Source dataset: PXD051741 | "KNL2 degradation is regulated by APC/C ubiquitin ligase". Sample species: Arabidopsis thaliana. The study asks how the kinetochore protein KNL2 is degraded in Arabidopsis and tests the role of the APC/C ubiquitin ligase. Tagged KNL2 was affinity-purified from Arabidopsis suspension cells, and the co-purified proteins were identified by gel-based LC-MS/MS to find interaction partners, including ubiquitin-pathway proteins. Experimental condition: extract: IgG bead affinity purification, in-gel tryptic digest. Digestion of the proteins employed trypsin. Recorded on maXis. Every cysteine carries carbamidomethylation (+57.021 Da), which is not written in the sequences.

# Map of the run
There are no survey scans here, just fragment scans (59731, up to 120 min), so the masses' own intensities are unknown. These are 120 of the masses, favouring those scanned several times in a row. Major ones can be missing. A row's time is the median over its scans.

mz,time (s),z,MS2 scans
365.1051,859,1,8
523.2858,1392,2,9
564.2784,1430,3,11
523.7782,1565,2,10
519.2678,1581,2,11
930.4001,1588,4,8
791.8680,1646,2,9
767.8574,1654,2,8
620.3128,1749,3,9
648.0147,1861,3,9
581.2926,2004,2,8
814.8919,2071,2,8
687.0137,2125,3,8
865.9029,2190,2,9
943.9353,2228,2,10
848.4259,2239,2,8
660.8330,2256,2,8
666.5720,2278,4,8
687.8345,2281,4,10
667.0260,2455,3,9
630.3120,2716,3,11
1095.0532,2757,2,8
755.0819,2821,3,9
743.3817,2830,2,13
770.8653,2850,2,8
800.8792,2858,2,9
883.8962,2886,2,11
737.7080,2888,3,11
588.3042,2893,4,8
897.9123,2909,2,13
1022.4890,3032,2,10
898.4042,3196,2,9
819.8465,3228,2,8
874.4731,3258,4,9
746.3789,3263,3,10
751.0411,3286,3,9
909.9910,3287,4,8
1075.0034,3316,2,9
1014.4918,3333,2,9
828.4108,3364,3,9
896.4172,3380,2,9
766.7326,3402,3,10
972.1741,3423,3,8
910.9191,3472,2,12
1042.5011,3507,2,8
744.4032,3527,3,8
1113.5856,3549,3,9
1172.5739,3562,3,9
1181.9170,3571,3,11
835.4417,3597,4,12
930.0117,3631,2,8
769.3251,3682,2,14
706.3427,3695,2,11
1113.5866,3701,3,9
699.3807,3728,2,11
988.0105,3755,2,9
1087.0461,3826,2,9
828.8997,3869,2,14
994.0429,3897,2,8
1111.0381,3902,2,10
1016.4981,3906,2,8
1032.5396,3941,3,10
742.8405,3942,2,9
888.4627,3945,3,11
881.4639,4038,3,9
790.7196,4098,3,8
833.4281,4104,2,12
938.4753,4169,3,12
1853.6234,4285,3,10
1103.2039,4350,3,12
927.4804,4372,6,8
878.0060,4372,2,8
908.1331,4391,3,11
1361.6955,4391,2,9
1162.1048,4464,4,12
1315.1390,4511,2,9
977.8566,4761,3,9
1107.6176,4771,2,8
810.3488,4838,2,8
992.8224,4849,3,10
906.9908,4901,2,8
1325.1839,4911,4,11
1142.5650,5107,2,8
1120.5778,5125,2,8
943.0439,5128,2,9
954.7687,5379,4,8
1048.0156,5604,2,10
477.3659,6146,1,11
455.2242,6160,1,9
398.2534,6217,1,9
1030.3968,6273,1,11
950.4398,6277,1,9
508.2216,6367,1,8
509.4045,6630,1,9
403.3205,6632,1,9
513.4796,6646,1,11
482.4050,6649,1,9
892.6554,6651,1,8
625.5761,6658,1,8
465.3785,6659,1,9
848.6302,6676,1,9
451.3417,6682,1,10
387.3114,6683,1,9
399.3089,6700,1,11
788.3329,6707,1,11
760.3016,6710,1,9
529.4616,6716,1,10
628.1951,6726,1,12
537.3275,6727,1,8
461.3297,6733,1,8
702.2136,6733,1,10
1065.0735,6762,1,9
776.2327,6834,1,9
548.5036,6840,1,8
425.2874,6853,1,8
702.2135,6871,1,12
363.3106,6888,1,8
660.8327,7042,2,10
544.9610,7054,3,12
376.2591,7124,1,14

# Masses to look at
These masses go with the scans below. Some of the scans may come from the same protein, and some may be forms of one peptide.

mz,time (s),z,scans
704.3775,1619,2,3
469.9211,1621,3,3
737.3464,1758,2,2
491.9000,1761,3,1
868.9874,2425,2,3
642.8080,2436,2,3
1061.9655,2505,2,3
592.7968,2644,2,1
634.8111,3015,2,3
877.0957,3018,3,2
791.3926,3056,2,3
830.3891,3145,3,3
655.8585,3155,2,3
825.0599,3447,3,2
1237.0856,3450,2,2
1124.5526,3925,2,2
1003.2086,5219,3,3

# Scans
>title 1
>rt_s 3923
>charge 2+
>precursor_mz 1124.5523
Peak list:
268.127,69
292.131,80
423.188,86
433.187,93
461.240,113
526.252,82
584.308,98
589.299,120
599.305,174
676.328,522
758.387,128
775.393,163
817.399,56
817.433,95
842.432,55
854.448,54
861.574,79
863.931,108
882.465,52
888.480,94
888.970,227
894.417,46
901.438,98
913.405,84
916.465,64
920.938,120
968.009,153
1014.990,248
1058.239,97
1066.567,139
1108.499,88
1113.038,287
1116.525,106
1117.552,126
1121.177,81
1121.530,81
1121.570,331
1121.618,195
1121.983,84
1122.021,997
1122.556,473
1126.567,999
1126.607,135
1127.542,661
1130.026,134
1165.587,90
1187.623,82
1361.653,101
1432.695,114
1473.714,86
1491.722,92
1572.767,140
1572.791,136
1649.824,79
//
Sequence: VDEALAAFDEGEILVSQANEK (prob. 90%)
Identified fragments: y6 = 676.328; b6 = 599.305; y7 = 775.393; b15 = 1572.791; y5 = 589.299; y4 = 461.240; y8 = 888.480; b14 = 1473.714; y11 = 1187.623; y15 = 1649.824; b8 = 817.399

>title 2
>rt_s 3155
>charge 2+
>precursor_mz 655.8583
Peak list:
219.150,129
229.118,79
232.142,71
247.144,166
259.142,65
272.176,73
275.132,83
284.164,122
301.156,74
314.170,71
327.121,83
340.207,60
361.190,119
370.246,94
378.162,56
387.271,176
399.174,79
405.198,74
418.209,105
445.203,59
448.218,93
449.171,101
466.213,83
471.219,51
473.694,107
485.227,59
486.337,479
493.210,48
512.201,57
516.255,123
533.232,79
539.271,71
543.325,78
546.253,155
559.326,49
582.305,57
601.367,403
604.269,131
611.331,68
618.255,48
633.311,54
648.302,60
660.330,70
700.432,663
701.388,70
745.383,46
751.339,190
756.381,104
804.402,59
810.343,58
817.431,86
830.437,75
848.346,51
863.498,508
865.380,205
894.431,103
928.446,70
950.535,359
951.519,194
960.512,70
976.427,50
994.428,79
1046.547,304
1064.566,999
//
Sequence: VFNSYVDVLVR (prob. 99%)
Identified fragments: y9 = 1064.566; y6 = 700.432; y7 = 863.498; y4 = 486.337; y5 = 601.367; y8 = 950.535; y9-H2O = 1046.547; y3 = 387.271; b2 = 247.144; a2 = 219.150; b3 = 361.190; y3-NH3 = 370.246; b4 = 448.218; internal-VDV = 314.170

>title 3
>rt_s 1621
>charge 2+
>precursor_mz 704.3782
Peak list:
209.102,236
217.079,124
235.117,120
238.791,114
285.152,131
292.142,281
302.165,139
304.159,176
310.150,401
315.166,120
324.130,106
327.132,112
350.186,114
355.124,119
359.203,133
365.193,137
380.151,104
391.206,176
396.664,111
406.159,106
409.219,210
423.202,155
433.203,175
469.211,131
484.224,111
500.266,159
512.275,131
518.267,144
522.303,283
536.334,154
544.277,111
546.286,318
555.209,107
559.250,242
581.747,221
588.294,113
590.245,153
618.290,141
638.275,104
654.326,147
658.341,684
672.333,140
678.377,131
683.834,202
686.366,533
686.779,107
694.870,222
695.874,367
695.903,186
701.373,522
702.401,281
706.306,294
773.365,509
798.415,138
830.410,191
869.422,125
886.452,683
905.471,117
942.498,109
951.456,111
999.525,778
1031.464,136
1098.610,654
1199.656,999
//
Sequence: AHTVLLDAHFQR (prob. 99%)
Identified fragments: y10 = 1199.656; y8 = 999.525; y5 = 658.341; y7 = 886.452; y9 = 1098.610; y6 = 773.365; b3 = 310.150; prec-NH3²⁺ = 695.874; b5 = 522.303; b3-H2O = 292.142; b2 = 209.102; b4 = 409.219; b4-H2O = 391.206; y8²⁺ = 500.266; y7-NH3 = 869.422; internal-DAH = 324.130

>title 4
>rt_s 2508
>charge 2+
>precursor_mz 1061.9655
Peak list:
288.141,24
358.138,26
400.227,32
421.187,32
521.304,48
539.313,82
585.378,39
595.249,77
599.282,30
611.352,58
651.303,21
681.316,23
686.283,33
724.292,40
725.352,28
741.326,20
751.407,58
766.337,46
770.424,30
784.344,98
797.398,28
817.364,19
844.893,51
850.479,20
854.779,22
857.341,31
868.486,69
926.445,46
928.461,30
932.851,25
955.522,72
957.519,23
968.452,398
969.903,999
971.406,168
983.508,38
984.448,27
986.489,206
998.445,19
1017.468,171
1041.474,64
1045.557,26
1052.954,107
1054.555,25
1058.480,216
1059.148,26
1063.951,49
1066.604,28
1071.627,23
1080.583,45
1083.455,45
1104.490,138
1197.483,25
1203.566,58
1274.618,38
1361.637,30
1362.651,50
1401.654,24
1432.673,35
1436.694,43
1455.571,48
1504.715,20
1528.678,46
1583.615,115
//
Sequence: ALPGSIEEEDPNFESSCNK (prob. 99%)
Identified fragments: y17²⁺ = 969.903; prec-H2O²⁺ = 1052.954; b6 = 539.313; y5 = 595.249; b10 = 1041.474; b6-H2O = 521.304; y12 = 1455.571; b9 = 926.445; b14 = 1528.678; y6 = 724.292; y3 = 421.187; b8 = 797.398; y10 = 1197.483

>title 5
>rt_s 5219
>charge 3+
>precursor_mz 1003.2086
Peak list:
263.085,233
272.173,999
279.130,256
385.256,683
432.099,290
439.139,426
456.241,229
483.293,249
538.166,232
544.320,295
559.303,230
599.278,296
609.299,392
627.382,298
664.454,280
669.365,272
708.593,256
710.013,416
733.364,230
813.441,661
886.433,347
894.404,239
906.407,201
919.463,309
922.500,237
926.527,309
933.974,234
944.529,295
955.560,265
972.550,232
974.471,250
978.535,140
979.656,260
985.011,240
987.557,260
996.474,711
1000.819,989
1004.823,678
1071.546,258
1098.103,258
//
Sequence: IVQMAETEANQLALLANASLLADELLPR (prob. 60%)
Identified fragments: y2 = 272.173; y3 = 385.256; y7 = 813.441; y8 = 926.527; y5 = 627.382

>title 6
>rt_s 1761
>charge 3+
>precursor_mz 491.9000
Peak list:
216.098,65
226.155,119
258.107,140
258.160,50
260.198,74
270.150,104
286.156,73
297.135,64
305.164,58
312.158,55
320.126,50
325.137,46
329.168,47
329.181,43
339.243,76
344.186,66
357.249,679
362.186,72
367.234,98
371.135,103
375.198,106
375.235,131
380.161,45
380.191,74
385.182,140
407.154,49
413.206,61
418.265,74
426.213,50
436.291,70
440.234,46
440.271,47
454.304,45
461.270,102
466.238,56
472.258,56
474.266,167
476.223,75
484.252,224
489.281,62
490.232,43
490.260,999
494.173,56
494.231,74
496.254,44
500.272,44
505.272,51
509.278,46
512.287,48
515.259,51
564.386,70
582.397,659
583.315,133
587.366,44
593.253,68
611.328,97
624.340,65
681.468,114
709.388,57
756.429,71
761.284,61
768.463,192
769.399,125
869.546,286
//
Sequence: SDKFDADAYVQSK (prob. 90%)
Identified fragments: y4 = 461.270; b5 = 593.253; y5 = 624.340; b5²⁺ = 297.135

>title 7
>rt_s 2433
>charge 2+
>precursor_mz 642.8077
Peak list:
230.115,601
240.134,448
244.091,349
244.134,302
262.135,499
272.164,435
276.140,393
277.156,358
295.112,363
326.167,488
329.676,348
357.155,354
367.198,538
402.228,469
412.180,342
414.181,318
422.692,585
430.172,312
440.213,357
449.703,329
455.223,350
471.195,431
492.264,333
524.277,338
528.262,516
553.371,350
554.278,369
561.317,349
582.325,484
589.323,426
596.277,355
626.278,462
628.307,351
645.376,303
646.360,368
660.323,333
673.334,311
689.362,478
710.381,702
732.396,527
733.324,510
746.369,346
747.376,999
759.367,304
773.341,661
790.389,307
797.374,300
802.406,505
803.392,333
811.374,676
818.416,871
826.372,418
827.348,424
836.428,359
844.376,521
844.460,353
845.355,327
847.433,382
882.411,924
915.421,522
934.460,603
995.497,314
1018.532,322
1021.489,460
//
Sequence: MASLAADM[+15.9949]FVGR (prob. 90%)
Identified fragments: y7-CH4SO = 747.376; y8 = 882.411; y8-CH4SO = 818.416; y7 = 811.374; y5-CH4SO = 561.317; y10-CH4SO = 1018.532; y9 = 995.497

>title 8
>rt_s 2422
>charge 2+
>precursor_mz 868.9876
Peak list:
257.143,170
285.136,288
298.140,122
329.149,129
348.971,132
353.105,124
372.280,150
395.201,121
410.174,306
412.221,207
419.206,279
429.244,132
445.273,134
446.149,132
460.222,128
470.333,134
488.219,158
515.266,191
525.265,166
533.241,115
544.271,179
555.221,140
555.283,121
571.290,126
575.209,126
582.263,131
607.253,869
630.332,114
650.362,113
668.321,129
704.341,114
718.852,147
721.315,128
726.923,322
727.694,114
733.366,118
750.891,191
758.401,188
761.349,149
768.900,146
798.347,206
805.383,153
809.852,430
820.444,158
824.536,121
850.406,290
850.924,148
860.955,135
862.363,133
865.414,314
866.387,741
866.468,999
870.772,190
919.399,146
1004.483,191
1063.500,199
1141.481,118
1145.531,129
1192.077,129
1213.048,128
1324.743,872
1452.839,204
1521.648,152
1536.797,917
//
Sequence: HFKPIVEQALEANLK (prob. 60%)
Identified fragments: y12 = 1324.743; y13²⁺ = 726.923; b2 = 285.136; y13 = 1452.839; a2 = 257.143; y4 = 445.273

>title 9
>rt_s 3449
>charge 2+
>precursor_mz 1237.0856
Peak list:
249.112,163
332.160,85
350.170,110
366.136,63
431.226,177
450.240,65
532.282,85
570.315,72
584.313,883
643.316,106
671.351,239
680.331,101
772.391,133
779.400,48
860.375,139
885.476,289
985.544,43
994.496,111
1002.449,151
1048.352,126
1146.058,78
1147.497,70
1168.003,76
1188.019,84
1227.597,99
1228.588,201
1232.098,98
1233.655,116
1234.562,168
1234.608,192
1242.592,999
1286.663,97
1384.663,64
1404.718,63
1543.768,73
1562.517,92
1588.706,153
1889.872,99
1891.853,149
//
Sequence: IEENTAAMAAADDWVLTSPPAGSR (prob. 90%)
Identified fragments: y6 = 584.313; y9 = 885.476; y7 = 671.351; prec-NH3²⁺ = 1228.588; b15 = 1588.706; b10 = 1002.449; b8 = 860.375; y8 = 772.391; y20²⁺ = 994.496; b18 = 1889.872

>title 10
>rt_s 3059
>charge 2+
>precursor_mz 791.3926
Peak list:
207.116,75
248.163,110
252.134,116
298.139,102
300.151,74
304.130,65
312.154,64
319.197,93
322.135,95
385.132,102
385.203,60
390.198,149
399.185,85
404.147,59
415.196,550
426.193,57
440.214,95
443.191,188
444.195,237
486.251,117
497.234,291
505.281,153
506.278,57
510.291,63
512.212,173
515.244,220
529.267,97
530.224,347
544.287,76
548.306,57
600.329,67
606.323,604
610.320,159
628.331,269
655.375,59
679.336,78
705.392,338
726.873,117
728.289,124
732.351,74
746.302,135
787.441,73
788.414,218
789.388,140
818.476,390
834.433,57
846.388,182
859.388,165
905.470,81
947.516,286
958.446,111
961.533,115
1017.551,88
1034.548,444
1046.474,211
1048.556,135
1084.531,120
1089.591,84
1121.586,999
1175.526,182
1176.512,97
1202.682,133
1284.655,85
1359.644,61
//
Sequence: EPAYSSELVTWATK (prob. 99%)
Identified fragments: y10 = 1121.586; y5 = 606.323; y9 = 1034.548; y7 = 818.476; b5-H2O = 530.224; y6 = 705.392; y8 = 947.516; b4-H2O = 443.191; b8-H2O = 859.388; y4 = 505.281; b7-H2O = 746.302; y13²⁺ = 726.873; b9-H2O = 958.446; y2 = 248.163; b3 = 298.139; y3 = 319.197; y11 = 1284.655

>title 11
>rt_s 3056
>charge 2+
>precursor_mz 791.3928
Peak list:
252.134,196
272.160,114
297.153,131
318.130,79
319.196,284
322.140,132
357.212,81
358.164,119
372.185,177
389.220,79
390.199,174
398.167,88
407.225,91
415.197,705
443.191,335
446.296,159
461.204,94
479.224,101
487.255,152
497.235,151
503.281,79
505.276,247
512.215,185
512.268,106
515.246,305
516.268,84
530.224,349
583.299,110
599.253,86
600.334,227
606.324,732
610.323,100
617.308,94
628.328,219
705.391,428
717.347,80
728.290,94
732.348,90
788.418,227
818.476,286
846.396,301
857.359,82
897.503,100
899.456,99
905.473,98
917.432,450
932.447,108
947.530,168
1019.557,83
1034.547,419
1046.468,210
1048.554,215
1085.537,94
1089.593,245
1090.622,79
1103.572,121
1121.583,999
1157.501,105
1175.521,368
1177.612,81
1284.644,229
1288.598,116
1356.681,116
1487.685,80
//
Same precursor as scan 10 and at about the same time. Shared peaks include scan 10's y3, y4, y5, y6, y7, y9, y10 and y11.
Sequence: EPAYSSELVTWATK (prob. 99%)
Identified fragments: y10 = 1121.583; y5 = 606.324; y6 = 705.391; y9 = 1034.547; b5-H2O = 530.224; b4-H2O = 443.191; y7 = 818.476; y3 = 319.196; y4 = 505.276; y11 = 1284.644; internal-AYS = 322.140; y10-H2O = 1103.572; b4 = 461.204

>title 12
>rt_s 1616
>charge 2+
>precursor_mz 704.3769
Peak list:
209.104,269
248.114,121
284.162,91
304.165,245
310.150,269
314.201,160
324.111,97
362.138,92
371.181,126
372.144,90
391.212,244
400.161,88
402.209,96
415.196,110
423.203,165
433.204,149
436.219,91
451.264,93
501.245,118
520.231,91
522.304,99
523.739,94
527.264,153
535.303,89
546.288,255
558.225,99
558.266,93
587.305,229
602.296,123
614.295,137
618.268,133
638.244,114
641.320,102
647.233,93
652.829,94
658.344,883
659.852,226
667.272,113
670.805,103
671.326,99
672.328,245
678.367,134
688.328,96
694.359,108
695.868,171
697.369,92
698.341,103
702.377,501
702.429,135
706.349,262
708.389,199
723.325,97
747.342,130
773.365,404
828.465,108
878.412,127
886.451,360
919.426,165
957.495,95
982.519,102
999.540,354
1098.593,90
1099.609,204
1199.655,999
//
The same precursor as scan 3 and at about the same time. The peaks in common include that scan's b3, b5, y5, y6, y7, y8, y9 and y10.
Sequence: AHTVLLDAHFQR (prob. 99%)
Identified fragments: y10 = 1199.655; y5 = 658.344; y6 = 773.365; y7 = 886.451; y8 = 999.540; b3 = 310.150; b2 = 209.104; b4-H2O = 391.212; y4 = 587.305; y11-H2O²⁺ = 659.852; prec-NH3²⁺ = 695.868; y8-NH3 = 982.519; y5-NH3 = 641.320; b5 = 522.304; internal-HTVL = 451.264; y9 = 1098.593

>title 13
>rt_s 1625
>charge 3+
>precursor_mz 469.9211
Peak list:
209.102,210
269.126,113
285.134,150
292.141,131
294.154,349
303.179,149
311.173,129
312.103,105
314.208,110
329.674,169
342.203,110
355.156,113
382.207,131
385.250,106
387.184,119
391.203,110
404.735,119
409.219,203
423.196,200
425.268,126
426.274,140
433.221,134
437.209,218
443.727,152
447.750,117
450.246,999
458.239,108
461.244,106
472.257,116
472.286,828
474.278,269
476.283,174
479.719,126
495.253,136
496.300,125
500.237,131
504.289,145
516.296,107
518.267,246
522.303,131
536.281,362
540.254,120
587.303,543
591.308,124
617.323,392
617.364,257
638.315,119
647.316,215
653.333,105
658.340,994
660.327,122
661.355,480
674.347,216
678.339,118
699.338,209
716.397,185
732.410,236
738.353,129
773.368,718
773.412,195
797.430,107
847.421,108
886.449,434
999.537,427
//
Same neutral mass as scan 3, in a different charge state and at about the same time. Shared peaks include that scan's b2, b4, b5, y5, y6, y7 and y8.
Sequence: AHTVLLDAHFQR (prob. 99%)
Identified fragments: y3 = 450.246; y5 = 658.340; y6 = 773.368; y4 = 587.303; y7 = 886.449; y8 = 999.537; b11²⁺ = 617.323; y4²⁺ = 294.154; b7-H2O = 732.410; b2 = 209.102; b4 = 409.219; y5²⁺ = 329.674; y7²⁺ = 443.727; internal-HF = 285.134; y2 = 303.179; b5-H2O = 504.289; y3-NH3 = 433.221; b5 = 522.303; b3-H2O = 292.141; y6²⁺ = 387.184; b4-H2O = 391.203; internal-TVL = 314.208; internal-LLD = 342.203

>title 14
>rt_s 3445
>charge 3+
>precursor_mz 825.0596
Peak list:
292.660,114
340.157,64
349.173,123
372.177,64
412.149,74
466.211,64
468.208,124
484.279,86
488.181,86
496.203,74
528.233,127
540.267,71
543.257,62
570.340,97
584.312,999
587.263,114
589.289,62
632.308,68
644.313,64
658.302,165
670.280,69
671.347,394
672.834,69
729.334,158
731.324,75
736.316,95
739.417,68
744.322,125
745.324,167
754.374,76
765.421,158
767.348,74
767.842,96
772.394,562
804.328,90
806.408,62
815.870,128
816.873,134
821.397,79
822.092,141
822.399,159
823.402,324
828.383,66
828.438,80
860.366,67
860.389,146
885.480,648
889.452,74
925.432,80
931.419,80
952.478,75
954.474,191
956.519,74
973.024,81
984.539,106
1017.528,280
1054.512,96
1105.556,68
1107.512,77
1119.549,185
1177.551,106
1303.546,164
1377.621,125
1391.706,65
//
The same neutral mass as scan 9, at another charge and at about the same time. Shared peaks include scan 9's b8, y6, y7, y8 and y9.
Sequence: IEENTAAMAAADDWVLTSPPAGSR (prob. 99%)
Identified fragments: y6 = 584.312; y9 = 885.480; y8 = 772.394; y7 = 671.347; b6 = 658.302; b13 = 1303.546; b7 = 729.334; b8 = 860.389; b4-H2O = 468.208; y6²⁺ = 292.660; b5 = 587.263; y10 = 984.539; b9 = 931.419; y22-NH3²⁺ = 1107.512; y8-H2O = 754.374; b3 = 372.177

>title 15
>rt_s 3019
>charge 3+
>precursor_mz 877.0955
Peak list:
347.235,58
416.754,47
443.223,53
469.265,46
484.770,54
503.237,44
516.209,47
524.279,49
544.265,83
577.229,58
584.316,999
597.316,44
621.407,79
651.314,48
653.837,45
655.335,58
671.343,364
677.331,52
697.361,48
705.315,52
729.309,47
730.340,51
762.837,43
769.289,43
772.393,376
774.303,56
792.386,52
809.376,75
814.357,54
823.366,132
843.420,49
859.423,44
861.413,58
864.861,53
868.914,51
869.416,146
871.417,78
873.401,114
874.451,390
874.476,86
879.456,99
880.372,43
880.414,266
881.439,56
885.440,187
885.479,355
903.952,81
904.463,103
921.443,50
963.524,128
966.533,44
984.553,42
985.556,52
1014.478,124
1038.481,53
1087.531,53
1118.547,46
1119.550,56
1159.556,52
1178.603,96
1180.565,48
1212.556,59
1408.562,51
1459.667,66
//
Relative to scan 14, this peptide measures about 156.11 Da heavier. Shared peaks include scan 14's y6, y7, y8, y9 and y10. Moved by the same mass: scan 14's b7 to 885.440 (b8 here), b9 to 1087.531 (b10 here), b13 to 1459.667 (b14 here).
Sequence: RIEENTAAMAAADDWVLTSPPAGSR (prob. 90%)
Identified fragments: y6 = 584.316; y8 = 772.393; y7 = 671.343; y9 = 885.479; b8 = 885.440; b15²⁺ = 823.366; b19-H2O²⁺ = 1014.478; b10²⁺ = 544.265; prec-NH3³⁺ = 871.417; b14 = 1459.667; b12-NH3 = 1212.556; b15-H2O²⁺ = 814.357; b10 = 1087.531; b8²⁺ = 443.223; y10 isotope = 985.556; b14²⁺ = 730.340; y23²⁺ = 1180.565; internal-DDWV = 516.209; y10-H2O = 966.533; y10 = 984.553

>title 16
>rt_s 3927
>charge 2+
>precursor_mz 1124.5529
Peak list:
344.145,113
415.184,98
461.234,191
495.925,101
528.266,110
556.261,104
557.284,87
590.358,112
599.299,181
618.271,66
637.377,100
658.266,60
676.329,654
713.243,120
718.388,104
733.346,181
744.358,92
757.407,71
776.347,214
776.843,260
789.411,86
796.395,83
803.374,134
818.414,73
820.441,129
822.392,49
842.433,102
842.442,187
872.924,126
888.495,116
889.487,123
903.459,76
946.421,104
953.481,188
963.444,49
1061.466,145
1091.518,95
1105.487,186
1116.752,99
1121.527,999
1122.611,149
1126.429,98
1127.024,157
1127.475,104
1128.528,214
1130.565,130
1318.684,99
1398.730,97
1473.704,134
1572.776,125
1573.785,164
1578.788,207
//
Same precursor as scan 1 and at about the same time. Recurring here: scan 1's b6, b14, b15, y4, y6 and y8.
Sequence: VDEALAAFDEGEILVSQANEK (prob. 99%)
Identified fragments: y6 = 676.329; y14 = 1578.788; y4 = 461.234; b6 = 599.299; b15 isotope = 1573.785; b10 = 1061.466; b14 = 1473.704; b15 = 1572.776; y8 = 888.495; b3 = 344.145; b5 = 528.266; b4 = 415.184; y10-NH3²⁺ = 557.284

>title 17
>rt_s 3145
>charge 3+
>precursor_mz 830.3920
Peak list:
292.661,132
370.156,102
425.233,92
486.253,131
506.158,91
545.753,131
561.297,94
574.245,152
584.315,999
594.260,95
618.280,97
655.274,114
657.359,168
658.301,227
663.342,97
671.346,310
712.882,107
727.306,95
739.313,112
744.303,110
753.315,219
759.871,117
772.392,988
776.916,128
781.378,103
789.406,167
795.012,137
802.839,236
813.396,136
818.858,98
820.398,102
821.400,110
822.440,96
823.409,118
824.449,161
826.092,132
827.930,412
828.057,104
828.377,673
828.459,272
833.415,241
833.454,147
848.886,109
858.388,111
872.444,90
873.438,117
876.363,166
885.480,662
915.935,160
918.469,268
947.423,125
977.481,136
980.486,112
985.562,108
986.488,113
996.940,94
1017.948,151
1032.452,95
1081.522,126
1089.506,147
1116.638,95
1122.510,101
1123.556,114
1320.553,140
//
Compared with scan 14, the neutral mass is about 16.00 Da heavier. The peaks in common include scan 14's b6, y6, y6²⁺, y7, y8 and y9. Moved by the same mass: scan 14's b9 to 947.423.
Sequence: IEENTAAM[+15.9949]AAADDWVLTSPPAGSR (prob. 90%)
Identified fragments: y6 = 584.315; y8 = 772.392; y9 = 885.480; y7 = 671.346; b6 = 658.301; b8 = 876.363; b11 = 1089.506; y6²⁺ = 292.661; b9 = 947.423

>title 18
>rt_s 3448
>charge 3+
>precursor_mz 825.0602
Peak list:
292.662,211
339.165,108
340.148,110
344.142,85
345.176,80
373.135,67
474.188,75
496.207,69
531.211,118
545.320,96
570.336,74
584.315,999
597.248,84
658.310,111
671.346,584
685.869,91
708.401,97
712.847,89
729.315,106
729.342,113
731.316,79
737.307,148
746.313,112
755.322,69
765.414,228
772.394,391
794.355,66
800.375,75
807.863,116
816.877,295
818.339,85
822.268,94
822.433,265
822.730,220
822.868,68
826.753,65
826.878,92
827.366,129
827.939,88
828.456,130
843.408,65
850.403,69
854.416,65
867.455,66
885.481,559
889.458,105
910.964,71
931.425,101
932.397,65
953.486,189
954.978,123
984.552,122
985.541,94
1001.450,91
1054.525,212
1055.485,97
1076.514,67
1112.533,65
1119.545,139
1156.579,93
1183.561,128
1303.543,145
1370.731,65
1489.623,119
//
The same precursor as scan 14 and at about the same time. Recurring here: that scan's b9, b13, y6, y6²⁺, y7, y8, y9 and y10.
Sequence: IEENTAAMAAADDWVLTSPPAGSR (prob. 90%)
Identified fragments: y6 = 584.315; y7 = 671.346; y9 = 885.481; y8 = 772.394; y6²⁺ = 292.662; b13 = 1303.543; y10 = 984.552; b14 = 1489.623; b7 = 729.342; b6 = 658.310; b9 = 931.425; b11-H2O = 1055.485; internal-EEN = 373.135; y9-H2O = 867.455

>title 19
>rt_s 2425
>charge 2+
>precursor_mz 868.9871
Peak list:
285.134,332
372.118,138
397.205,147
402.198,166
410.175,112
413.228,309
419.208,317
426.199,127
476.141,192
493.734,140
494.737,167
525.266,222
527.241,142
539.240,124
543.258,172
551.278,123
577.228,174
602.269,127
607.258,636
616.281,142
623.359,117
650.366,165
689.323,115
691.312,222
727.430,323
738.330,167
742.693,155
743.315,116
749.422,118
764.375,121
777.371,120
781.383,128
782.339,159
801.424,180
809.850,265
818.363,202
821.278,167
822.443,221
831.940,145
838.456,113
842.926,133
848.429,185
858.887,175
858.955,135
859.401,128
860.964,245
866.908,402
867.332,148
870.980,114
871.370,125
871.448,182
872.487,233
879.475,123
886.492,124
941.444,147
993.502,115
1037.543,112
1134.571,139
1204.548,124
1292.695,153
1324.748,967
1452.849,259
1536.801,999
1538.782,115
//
Sequence: HFKPIVEQALEANLK (prob. 90%)
Identified fragments: y12 = 1324.748; b2 = 285.134; b3 = 413.228; y13 = 1452.849; b11 = 1292.695; y8 = 886.492; b5 = 623.359

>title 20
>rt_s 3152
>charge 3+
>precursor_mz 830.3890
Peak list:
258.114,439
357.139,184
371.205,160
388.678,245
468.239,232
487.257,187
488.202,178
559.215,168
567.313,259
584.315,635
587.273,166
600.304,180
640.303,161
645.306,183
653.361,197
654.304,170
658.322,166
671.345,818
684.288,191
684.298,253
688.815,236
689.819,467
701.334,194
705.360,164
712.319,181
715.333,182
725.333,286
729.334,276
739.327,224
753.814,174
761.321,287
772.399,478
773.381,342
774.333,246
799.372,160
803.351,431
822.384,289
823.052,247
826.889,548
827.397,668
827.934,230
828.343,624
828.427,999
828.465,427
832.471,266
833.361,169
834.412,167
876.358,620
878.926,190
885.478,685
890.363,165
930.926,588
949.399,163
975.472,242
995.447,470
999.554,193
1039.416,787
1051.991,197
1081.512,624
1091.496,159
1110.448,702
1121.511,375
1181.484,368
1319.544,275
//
Same precursor as scan 17 and at about the same time. Shared peaks include that scan's y6, y7, y8 and y9.
Sequence: IEENTAAM[+15.9949]AAADDWVLTSPPAGSR (prob. 90%)
Identified fragments: y7 = 671.345; y9 = 885.478; y6 = 584.315; y8 = 772.399; b7 = 729.334; b13 = 1319.544; y5 = 487.257; b7-NH3 = 712.319; b5 = 587.273; b6-H2O = 640.303
Further peaks fit a co-eluting peptide: SESAFKDDQIWAAYDDADGMPR (3+), giving y7 = 761.321; y9 = 1039.416; y10 = 1110.448; b10 = 1121.511; y11 = 1181.484

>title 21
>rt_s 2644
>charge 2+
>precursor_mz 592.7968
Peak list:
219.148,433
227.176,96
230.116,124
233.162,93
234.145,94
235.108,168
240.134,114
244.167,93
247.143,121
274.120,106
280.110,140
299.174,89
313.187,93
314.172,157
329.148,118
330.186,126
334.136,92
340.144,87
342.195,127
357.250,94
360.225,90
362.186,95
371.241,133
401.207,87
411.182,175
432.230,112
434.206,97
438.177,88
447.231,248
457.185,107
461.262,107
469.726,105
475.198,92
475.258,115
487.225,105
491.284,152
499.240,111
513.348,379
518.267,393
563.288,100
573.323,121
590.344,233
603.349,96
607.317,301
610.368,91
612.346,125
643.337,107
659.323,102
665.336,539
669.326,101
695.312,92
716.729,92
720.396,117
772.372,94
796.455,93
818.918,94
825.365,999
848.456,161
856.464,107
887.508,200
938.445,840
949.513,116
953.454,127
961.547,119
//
Sequence: FVICFASQGR (prob. 99%)
Identified fragments: y7 = 825.365; y8 = 938.445; y6 = 665.336; a2 = 219.148; y5 = 518.267; y4 = 447.231; b8 = 953.454; b2 = 247.143; y8²⁺ = 469.726; b3 = 360.225

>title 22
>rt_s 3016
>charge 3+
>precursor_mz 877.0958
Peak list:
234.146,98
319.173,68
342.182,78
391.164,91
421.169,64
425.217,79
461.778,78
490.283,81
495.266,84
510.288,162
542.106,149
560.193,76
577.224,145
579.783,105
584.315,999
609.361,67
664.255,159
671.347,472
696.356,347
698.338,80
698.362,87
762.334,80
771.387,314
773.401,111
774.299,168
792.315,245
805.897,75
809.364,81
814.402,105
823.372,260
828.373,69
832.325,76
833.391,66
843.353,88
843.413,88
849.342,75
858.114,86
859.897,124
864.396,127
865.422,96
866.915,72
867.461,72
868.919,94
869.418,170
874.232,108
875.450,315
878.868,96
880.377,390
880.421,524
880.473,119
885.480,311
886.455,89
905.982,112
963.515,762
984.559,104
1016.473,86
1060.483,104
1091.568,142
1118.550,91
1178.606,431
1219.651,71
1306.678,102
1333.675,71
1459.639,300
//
Same precursor as scan 15 and at about the same time. Shared peaks include scan 15's b14, b15²⁺, y6, y7, y9 and y10.
Sequence: RIEENTAAMAAADDWVLTSPPAGSR (prob. 90%)
Identified fragments: y6 = 584.315; y7 = 671.347; y9 = 885.480; b14 = 1459.639; b15²⁺ = 823.372; b16-NH3²⁺ = 864.396; b11²⁺ = 579.783; b7 = 814.402; y10 = 984.559; b9 = 1016.473; y9-H2O = 867.461; y3 = 319.173
Further peaks fit a co-eluting peptide: ADDFQSQGPIGEYLSK (2+), giving y2 = 234.146; b5 = 577.224; b6 = 664.255; y6 = 696.356; b7 = 792.315; b8 = 849.342; y9 = 963.515; y10 = 1091.568; y11 = 1178.606

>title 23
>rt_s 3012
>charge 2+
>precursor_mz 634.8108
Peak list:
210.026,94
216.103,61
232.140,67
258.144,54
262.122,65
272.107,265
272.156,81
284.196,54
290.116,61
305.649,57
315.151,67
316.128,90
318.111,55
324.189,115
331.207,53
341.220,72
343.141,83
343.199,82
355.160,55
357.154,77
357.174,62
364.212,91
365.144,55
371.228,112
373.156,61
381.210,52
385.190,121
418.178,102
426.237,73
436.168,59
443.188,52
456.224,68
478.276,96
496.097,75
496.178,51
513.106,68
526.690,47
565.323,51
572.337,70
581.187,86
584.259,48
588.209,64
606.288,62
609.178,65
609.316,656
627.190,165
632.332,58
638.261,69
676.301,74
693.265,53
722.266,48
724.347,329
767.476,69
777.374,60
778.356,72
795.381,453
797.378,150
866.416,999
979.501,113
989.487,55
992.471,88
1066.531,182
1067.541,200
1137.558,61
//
Relative to scan 7, the neutral mass is about 15.99 Da lighter. Shifted by that mass: that scan's y7 to 795.381, y8 to 866.416, y9 to 979.501.
Sequence: MASLAADMFVGR (prob. 99%)
Identified fragments: y8 = 866.416; y5 = 609.316; y7 = 795.381; y6 = 724.347; b3-H2O = 272.107; y10 isotope = 1067.541; y10 = 1066.531; b4-H2O = 385.190; y9 = 979.501; y4 = 478.276; internal-ASLA = 343.199; y7-NH3 = 778.356; b5-H2O = 456.224; y2 = 232.140; a3 = 262.122; y11 = 1137.558; b3 = 290.116; y7-H2O = 777.374; internal-ADM = 318.111; y3 = 331.207

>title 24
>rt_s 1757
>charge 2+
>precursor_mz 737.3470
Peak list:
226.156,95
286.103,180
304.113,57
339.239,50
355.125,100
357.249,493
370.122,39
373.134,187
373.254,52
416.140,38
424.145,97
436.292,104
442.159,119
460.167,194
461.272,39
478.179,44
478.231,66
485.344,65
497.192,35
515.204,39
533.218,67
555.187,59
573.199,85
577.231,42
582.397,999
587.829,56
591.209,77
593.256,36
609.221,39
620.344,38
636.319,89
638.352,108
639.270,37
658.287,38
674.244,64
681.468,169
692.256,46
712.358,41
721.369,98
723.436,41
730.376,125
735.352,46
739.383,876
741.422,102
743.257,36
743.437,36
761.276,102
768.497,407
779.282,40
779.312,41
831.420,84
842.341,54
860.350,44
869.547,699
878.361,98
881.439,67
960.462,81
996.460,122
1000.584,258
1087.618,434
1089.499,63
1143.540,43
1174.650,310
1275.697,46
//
Sequence: SDKFDADAYVQSK (prob. 90%)
Identified fragments: y9 = 996.460; y11²⁺ = 636.319; y8 = 881.439; b4 = 478.231; y10 = 1143.540; b7 = 779.312; y4 = 461.272; b5 = 593.256

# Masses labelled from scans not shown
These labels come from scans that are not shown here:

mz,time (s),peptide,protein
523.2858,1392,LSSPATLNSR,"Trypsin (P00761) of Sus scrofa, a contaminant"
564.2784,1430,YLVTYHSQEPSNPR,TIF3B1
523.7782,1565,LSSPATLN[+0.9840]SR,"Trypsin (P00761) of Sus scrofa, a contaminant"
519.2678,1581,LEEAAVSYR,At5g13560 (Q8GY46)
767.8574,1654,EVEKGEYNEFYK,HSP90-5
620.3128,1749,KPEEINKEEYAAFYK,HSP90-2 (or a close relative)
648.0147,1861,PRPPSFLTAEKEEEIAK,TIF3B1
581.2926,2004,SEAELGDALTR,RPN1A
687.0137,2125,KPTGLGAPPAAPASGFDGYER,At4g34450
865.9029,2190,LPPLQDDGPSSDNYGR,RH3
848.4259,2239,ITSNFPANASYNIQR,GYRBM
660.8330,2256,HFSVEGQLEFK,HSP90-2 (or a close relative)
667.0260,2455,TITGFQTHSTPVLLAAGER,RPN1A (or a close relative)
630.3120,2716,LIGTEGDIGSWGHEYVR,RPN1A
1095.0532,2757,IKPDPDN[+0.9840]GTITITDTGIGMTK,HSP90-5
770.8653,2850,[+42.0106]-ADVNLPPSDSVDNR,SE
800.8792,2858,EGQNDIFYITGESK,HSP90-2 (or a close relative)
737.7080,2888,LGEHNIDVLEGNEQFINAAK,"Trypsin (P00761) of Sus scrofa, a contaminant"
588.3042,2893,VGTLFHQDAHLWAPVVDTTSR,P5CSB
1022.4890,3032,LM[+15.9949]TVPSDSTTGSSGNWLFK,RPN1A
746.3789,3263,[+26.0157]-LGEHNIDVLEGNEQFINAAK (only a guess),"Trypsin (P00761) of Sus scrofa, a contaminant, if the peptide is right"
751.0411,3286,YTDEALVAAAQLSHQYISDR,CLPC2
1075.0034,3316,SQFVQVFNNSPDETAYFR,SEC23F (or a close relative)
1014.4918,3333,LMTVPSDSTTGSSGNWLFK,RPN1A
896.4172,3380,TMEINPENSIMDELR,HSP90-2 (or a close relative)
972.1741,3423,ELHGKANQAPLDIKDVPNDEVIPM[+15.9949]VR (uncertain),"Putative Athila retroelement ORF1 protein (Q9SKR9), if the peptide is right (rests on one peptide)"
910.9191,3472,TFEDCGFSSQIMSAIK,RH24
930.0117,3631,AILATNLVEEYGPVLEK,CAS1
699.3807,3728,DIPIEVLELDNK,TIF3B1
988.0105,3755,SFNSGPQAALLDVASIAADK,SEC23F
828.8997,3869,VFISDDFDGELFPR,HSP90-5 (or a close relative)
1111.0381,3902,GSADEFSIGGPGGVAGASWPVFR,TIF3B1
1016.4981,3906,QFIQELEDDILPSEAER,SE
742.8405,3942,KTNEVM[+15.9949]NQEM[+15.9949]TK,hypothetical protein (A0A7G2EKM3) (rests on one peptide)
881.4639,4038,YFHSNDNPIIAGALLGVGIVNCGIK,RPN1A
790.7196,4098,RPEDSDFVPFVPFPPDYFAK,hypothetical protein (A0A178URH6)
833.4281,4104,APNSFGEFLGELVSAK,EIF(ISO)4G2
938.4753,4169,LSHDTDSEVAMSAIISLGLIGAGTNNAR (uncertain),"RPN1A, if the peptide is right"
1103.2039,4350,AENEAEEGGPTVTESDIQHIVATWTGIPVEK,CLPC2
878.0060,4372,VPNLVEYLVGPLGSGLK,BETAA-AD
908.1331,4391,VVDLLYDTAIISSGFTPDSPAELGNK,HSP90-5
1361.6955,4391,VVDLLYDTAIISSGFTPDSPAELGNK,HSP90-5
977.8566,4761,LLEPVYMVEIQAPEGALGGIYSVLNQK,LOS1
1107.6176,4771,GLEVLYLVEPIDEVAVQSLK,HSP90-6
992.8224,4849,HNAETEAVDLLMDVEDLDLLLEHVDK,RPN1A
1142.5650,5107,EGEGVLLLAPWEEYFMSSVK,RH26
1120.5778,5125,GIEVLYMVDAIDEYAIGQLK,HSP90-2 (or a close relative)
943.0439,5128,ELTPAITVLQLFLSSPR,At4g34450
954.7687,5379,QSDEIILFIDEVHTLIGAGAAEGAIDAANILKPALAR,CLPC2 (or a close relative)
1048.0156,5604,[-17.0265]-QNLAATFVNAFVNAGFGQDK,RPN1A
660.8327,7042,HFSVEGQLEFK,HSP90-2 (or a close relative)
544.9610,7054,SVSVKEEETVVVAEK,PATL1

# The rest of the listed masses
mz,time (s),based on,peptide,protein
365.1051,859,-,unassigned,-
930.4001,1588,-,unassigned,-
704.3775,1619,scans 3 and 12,AHTVLLDAHFQR,EXO84B
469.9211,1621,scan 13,AHTVLLDAHFQR,EXO84B
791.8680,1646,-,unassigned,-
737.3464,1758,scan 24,SDKFDADAYVQSK,EXO84B
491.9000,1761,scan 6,SDKFDADAYVQSK,EXO84B
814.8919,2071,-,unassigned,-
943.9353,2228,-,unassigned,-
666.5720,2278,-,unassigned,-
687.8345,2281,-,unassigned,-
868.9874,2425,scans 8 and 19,HFKPIVEQALEANLK,EXO84B
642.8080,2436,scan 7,MASLAADM[+15.9949]FVGR,EXO84B
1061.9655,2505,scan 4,ALPGSIEEEDPNFESSCNK,EXO84B
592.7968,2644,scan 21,FVICFASQGR,EXO84B
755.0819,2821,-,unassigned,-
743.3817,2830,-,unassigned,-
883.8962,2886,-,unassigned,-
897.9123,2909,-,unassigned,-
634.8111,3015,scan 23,MASLAADMFVGR,EXO84B
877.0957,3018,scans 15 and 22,RIEENTAAMAAADDWVLTSPPAGSR,EXO84B
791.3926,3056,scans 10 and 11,EPAYSSELVTWATK,EXO84B
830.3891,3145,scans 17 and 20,IEENTAAM[+15.9949]AAADDWVLTSPPAGSR,EXO84B
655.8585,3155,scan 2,VFNSYVDVLVR,EXO84B
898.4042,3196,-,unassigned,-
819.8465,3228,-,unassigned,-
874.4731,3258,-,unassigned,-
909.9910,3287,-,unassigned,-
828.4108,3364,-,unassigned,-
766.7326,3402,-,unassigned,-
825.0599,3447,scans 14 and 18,IEENTAAMAAADDWVLTSPPAGSR,EXO84B
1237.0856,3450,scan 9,IEENTAAMAAADDWVLTSPPAGSR,EXO84B
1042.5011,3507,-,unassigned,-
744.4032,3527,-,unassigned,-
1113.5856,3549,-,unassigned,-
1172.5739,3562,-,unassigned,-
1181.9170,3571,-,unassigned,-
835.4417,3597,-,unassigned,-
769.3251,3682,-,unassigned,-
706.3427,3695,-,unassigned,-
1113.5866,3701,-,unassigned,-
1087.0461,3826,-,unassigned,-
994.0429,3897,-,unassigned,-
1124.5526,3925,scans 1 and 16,VDEALAAFDEGEILVSQANEK,EXO84B
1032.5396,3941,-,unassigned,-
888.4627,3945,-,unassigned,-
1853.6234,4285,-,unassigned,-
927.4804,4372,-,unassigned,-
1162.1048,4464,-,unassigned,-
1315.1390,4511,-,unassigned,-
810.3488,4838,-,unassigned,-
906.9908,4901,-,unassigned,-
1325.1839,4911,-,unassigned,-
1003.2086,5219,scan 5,IVQMAETEANQLALLANASLLADELLPR (uncertain),"EXO84B, if the peptide is right"
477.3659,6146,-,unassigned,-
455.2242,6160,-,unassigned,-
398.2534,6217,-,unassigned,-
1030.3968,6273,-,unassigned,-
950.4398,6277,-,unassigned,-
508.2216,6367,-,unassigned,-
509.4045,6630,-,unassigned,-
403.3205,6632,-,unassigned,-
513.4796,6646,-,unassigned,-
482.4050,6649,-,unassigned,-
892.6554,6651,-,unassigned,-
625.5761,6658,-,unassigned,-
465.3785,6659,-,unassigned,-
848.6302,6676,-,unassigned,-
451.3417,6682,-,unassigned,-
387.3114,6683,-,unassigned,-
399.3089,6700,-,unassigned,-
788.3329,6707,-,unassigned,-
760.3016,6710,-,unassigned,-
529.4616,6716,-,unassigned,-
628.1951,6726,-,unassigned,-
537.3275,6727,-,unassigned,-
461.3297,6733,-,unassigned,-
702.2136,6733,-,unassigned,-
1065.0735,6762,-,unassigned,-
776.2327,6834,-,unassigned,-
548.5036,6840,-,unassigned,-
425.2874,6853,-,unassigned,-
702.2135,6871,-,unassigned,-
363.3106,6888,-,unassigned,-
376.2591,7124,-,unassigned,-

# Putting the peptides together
- Scans 1, 2, 3, 4, 6, 7, 9, 10, 11, 12, 13, 14, 15, 16, 17, 18, 19, 20, 21, 22, 23 and 24: 11 peptides of Exocyst complex component EXO84B (EXO84B, Q9LTB0). These scans cover residues 29-41, 160-180, 236-247, 292-305, 359-398, 445-474, 601-612 and 662-671 of its 752 residues. Scans 5 and 8 may belong here too.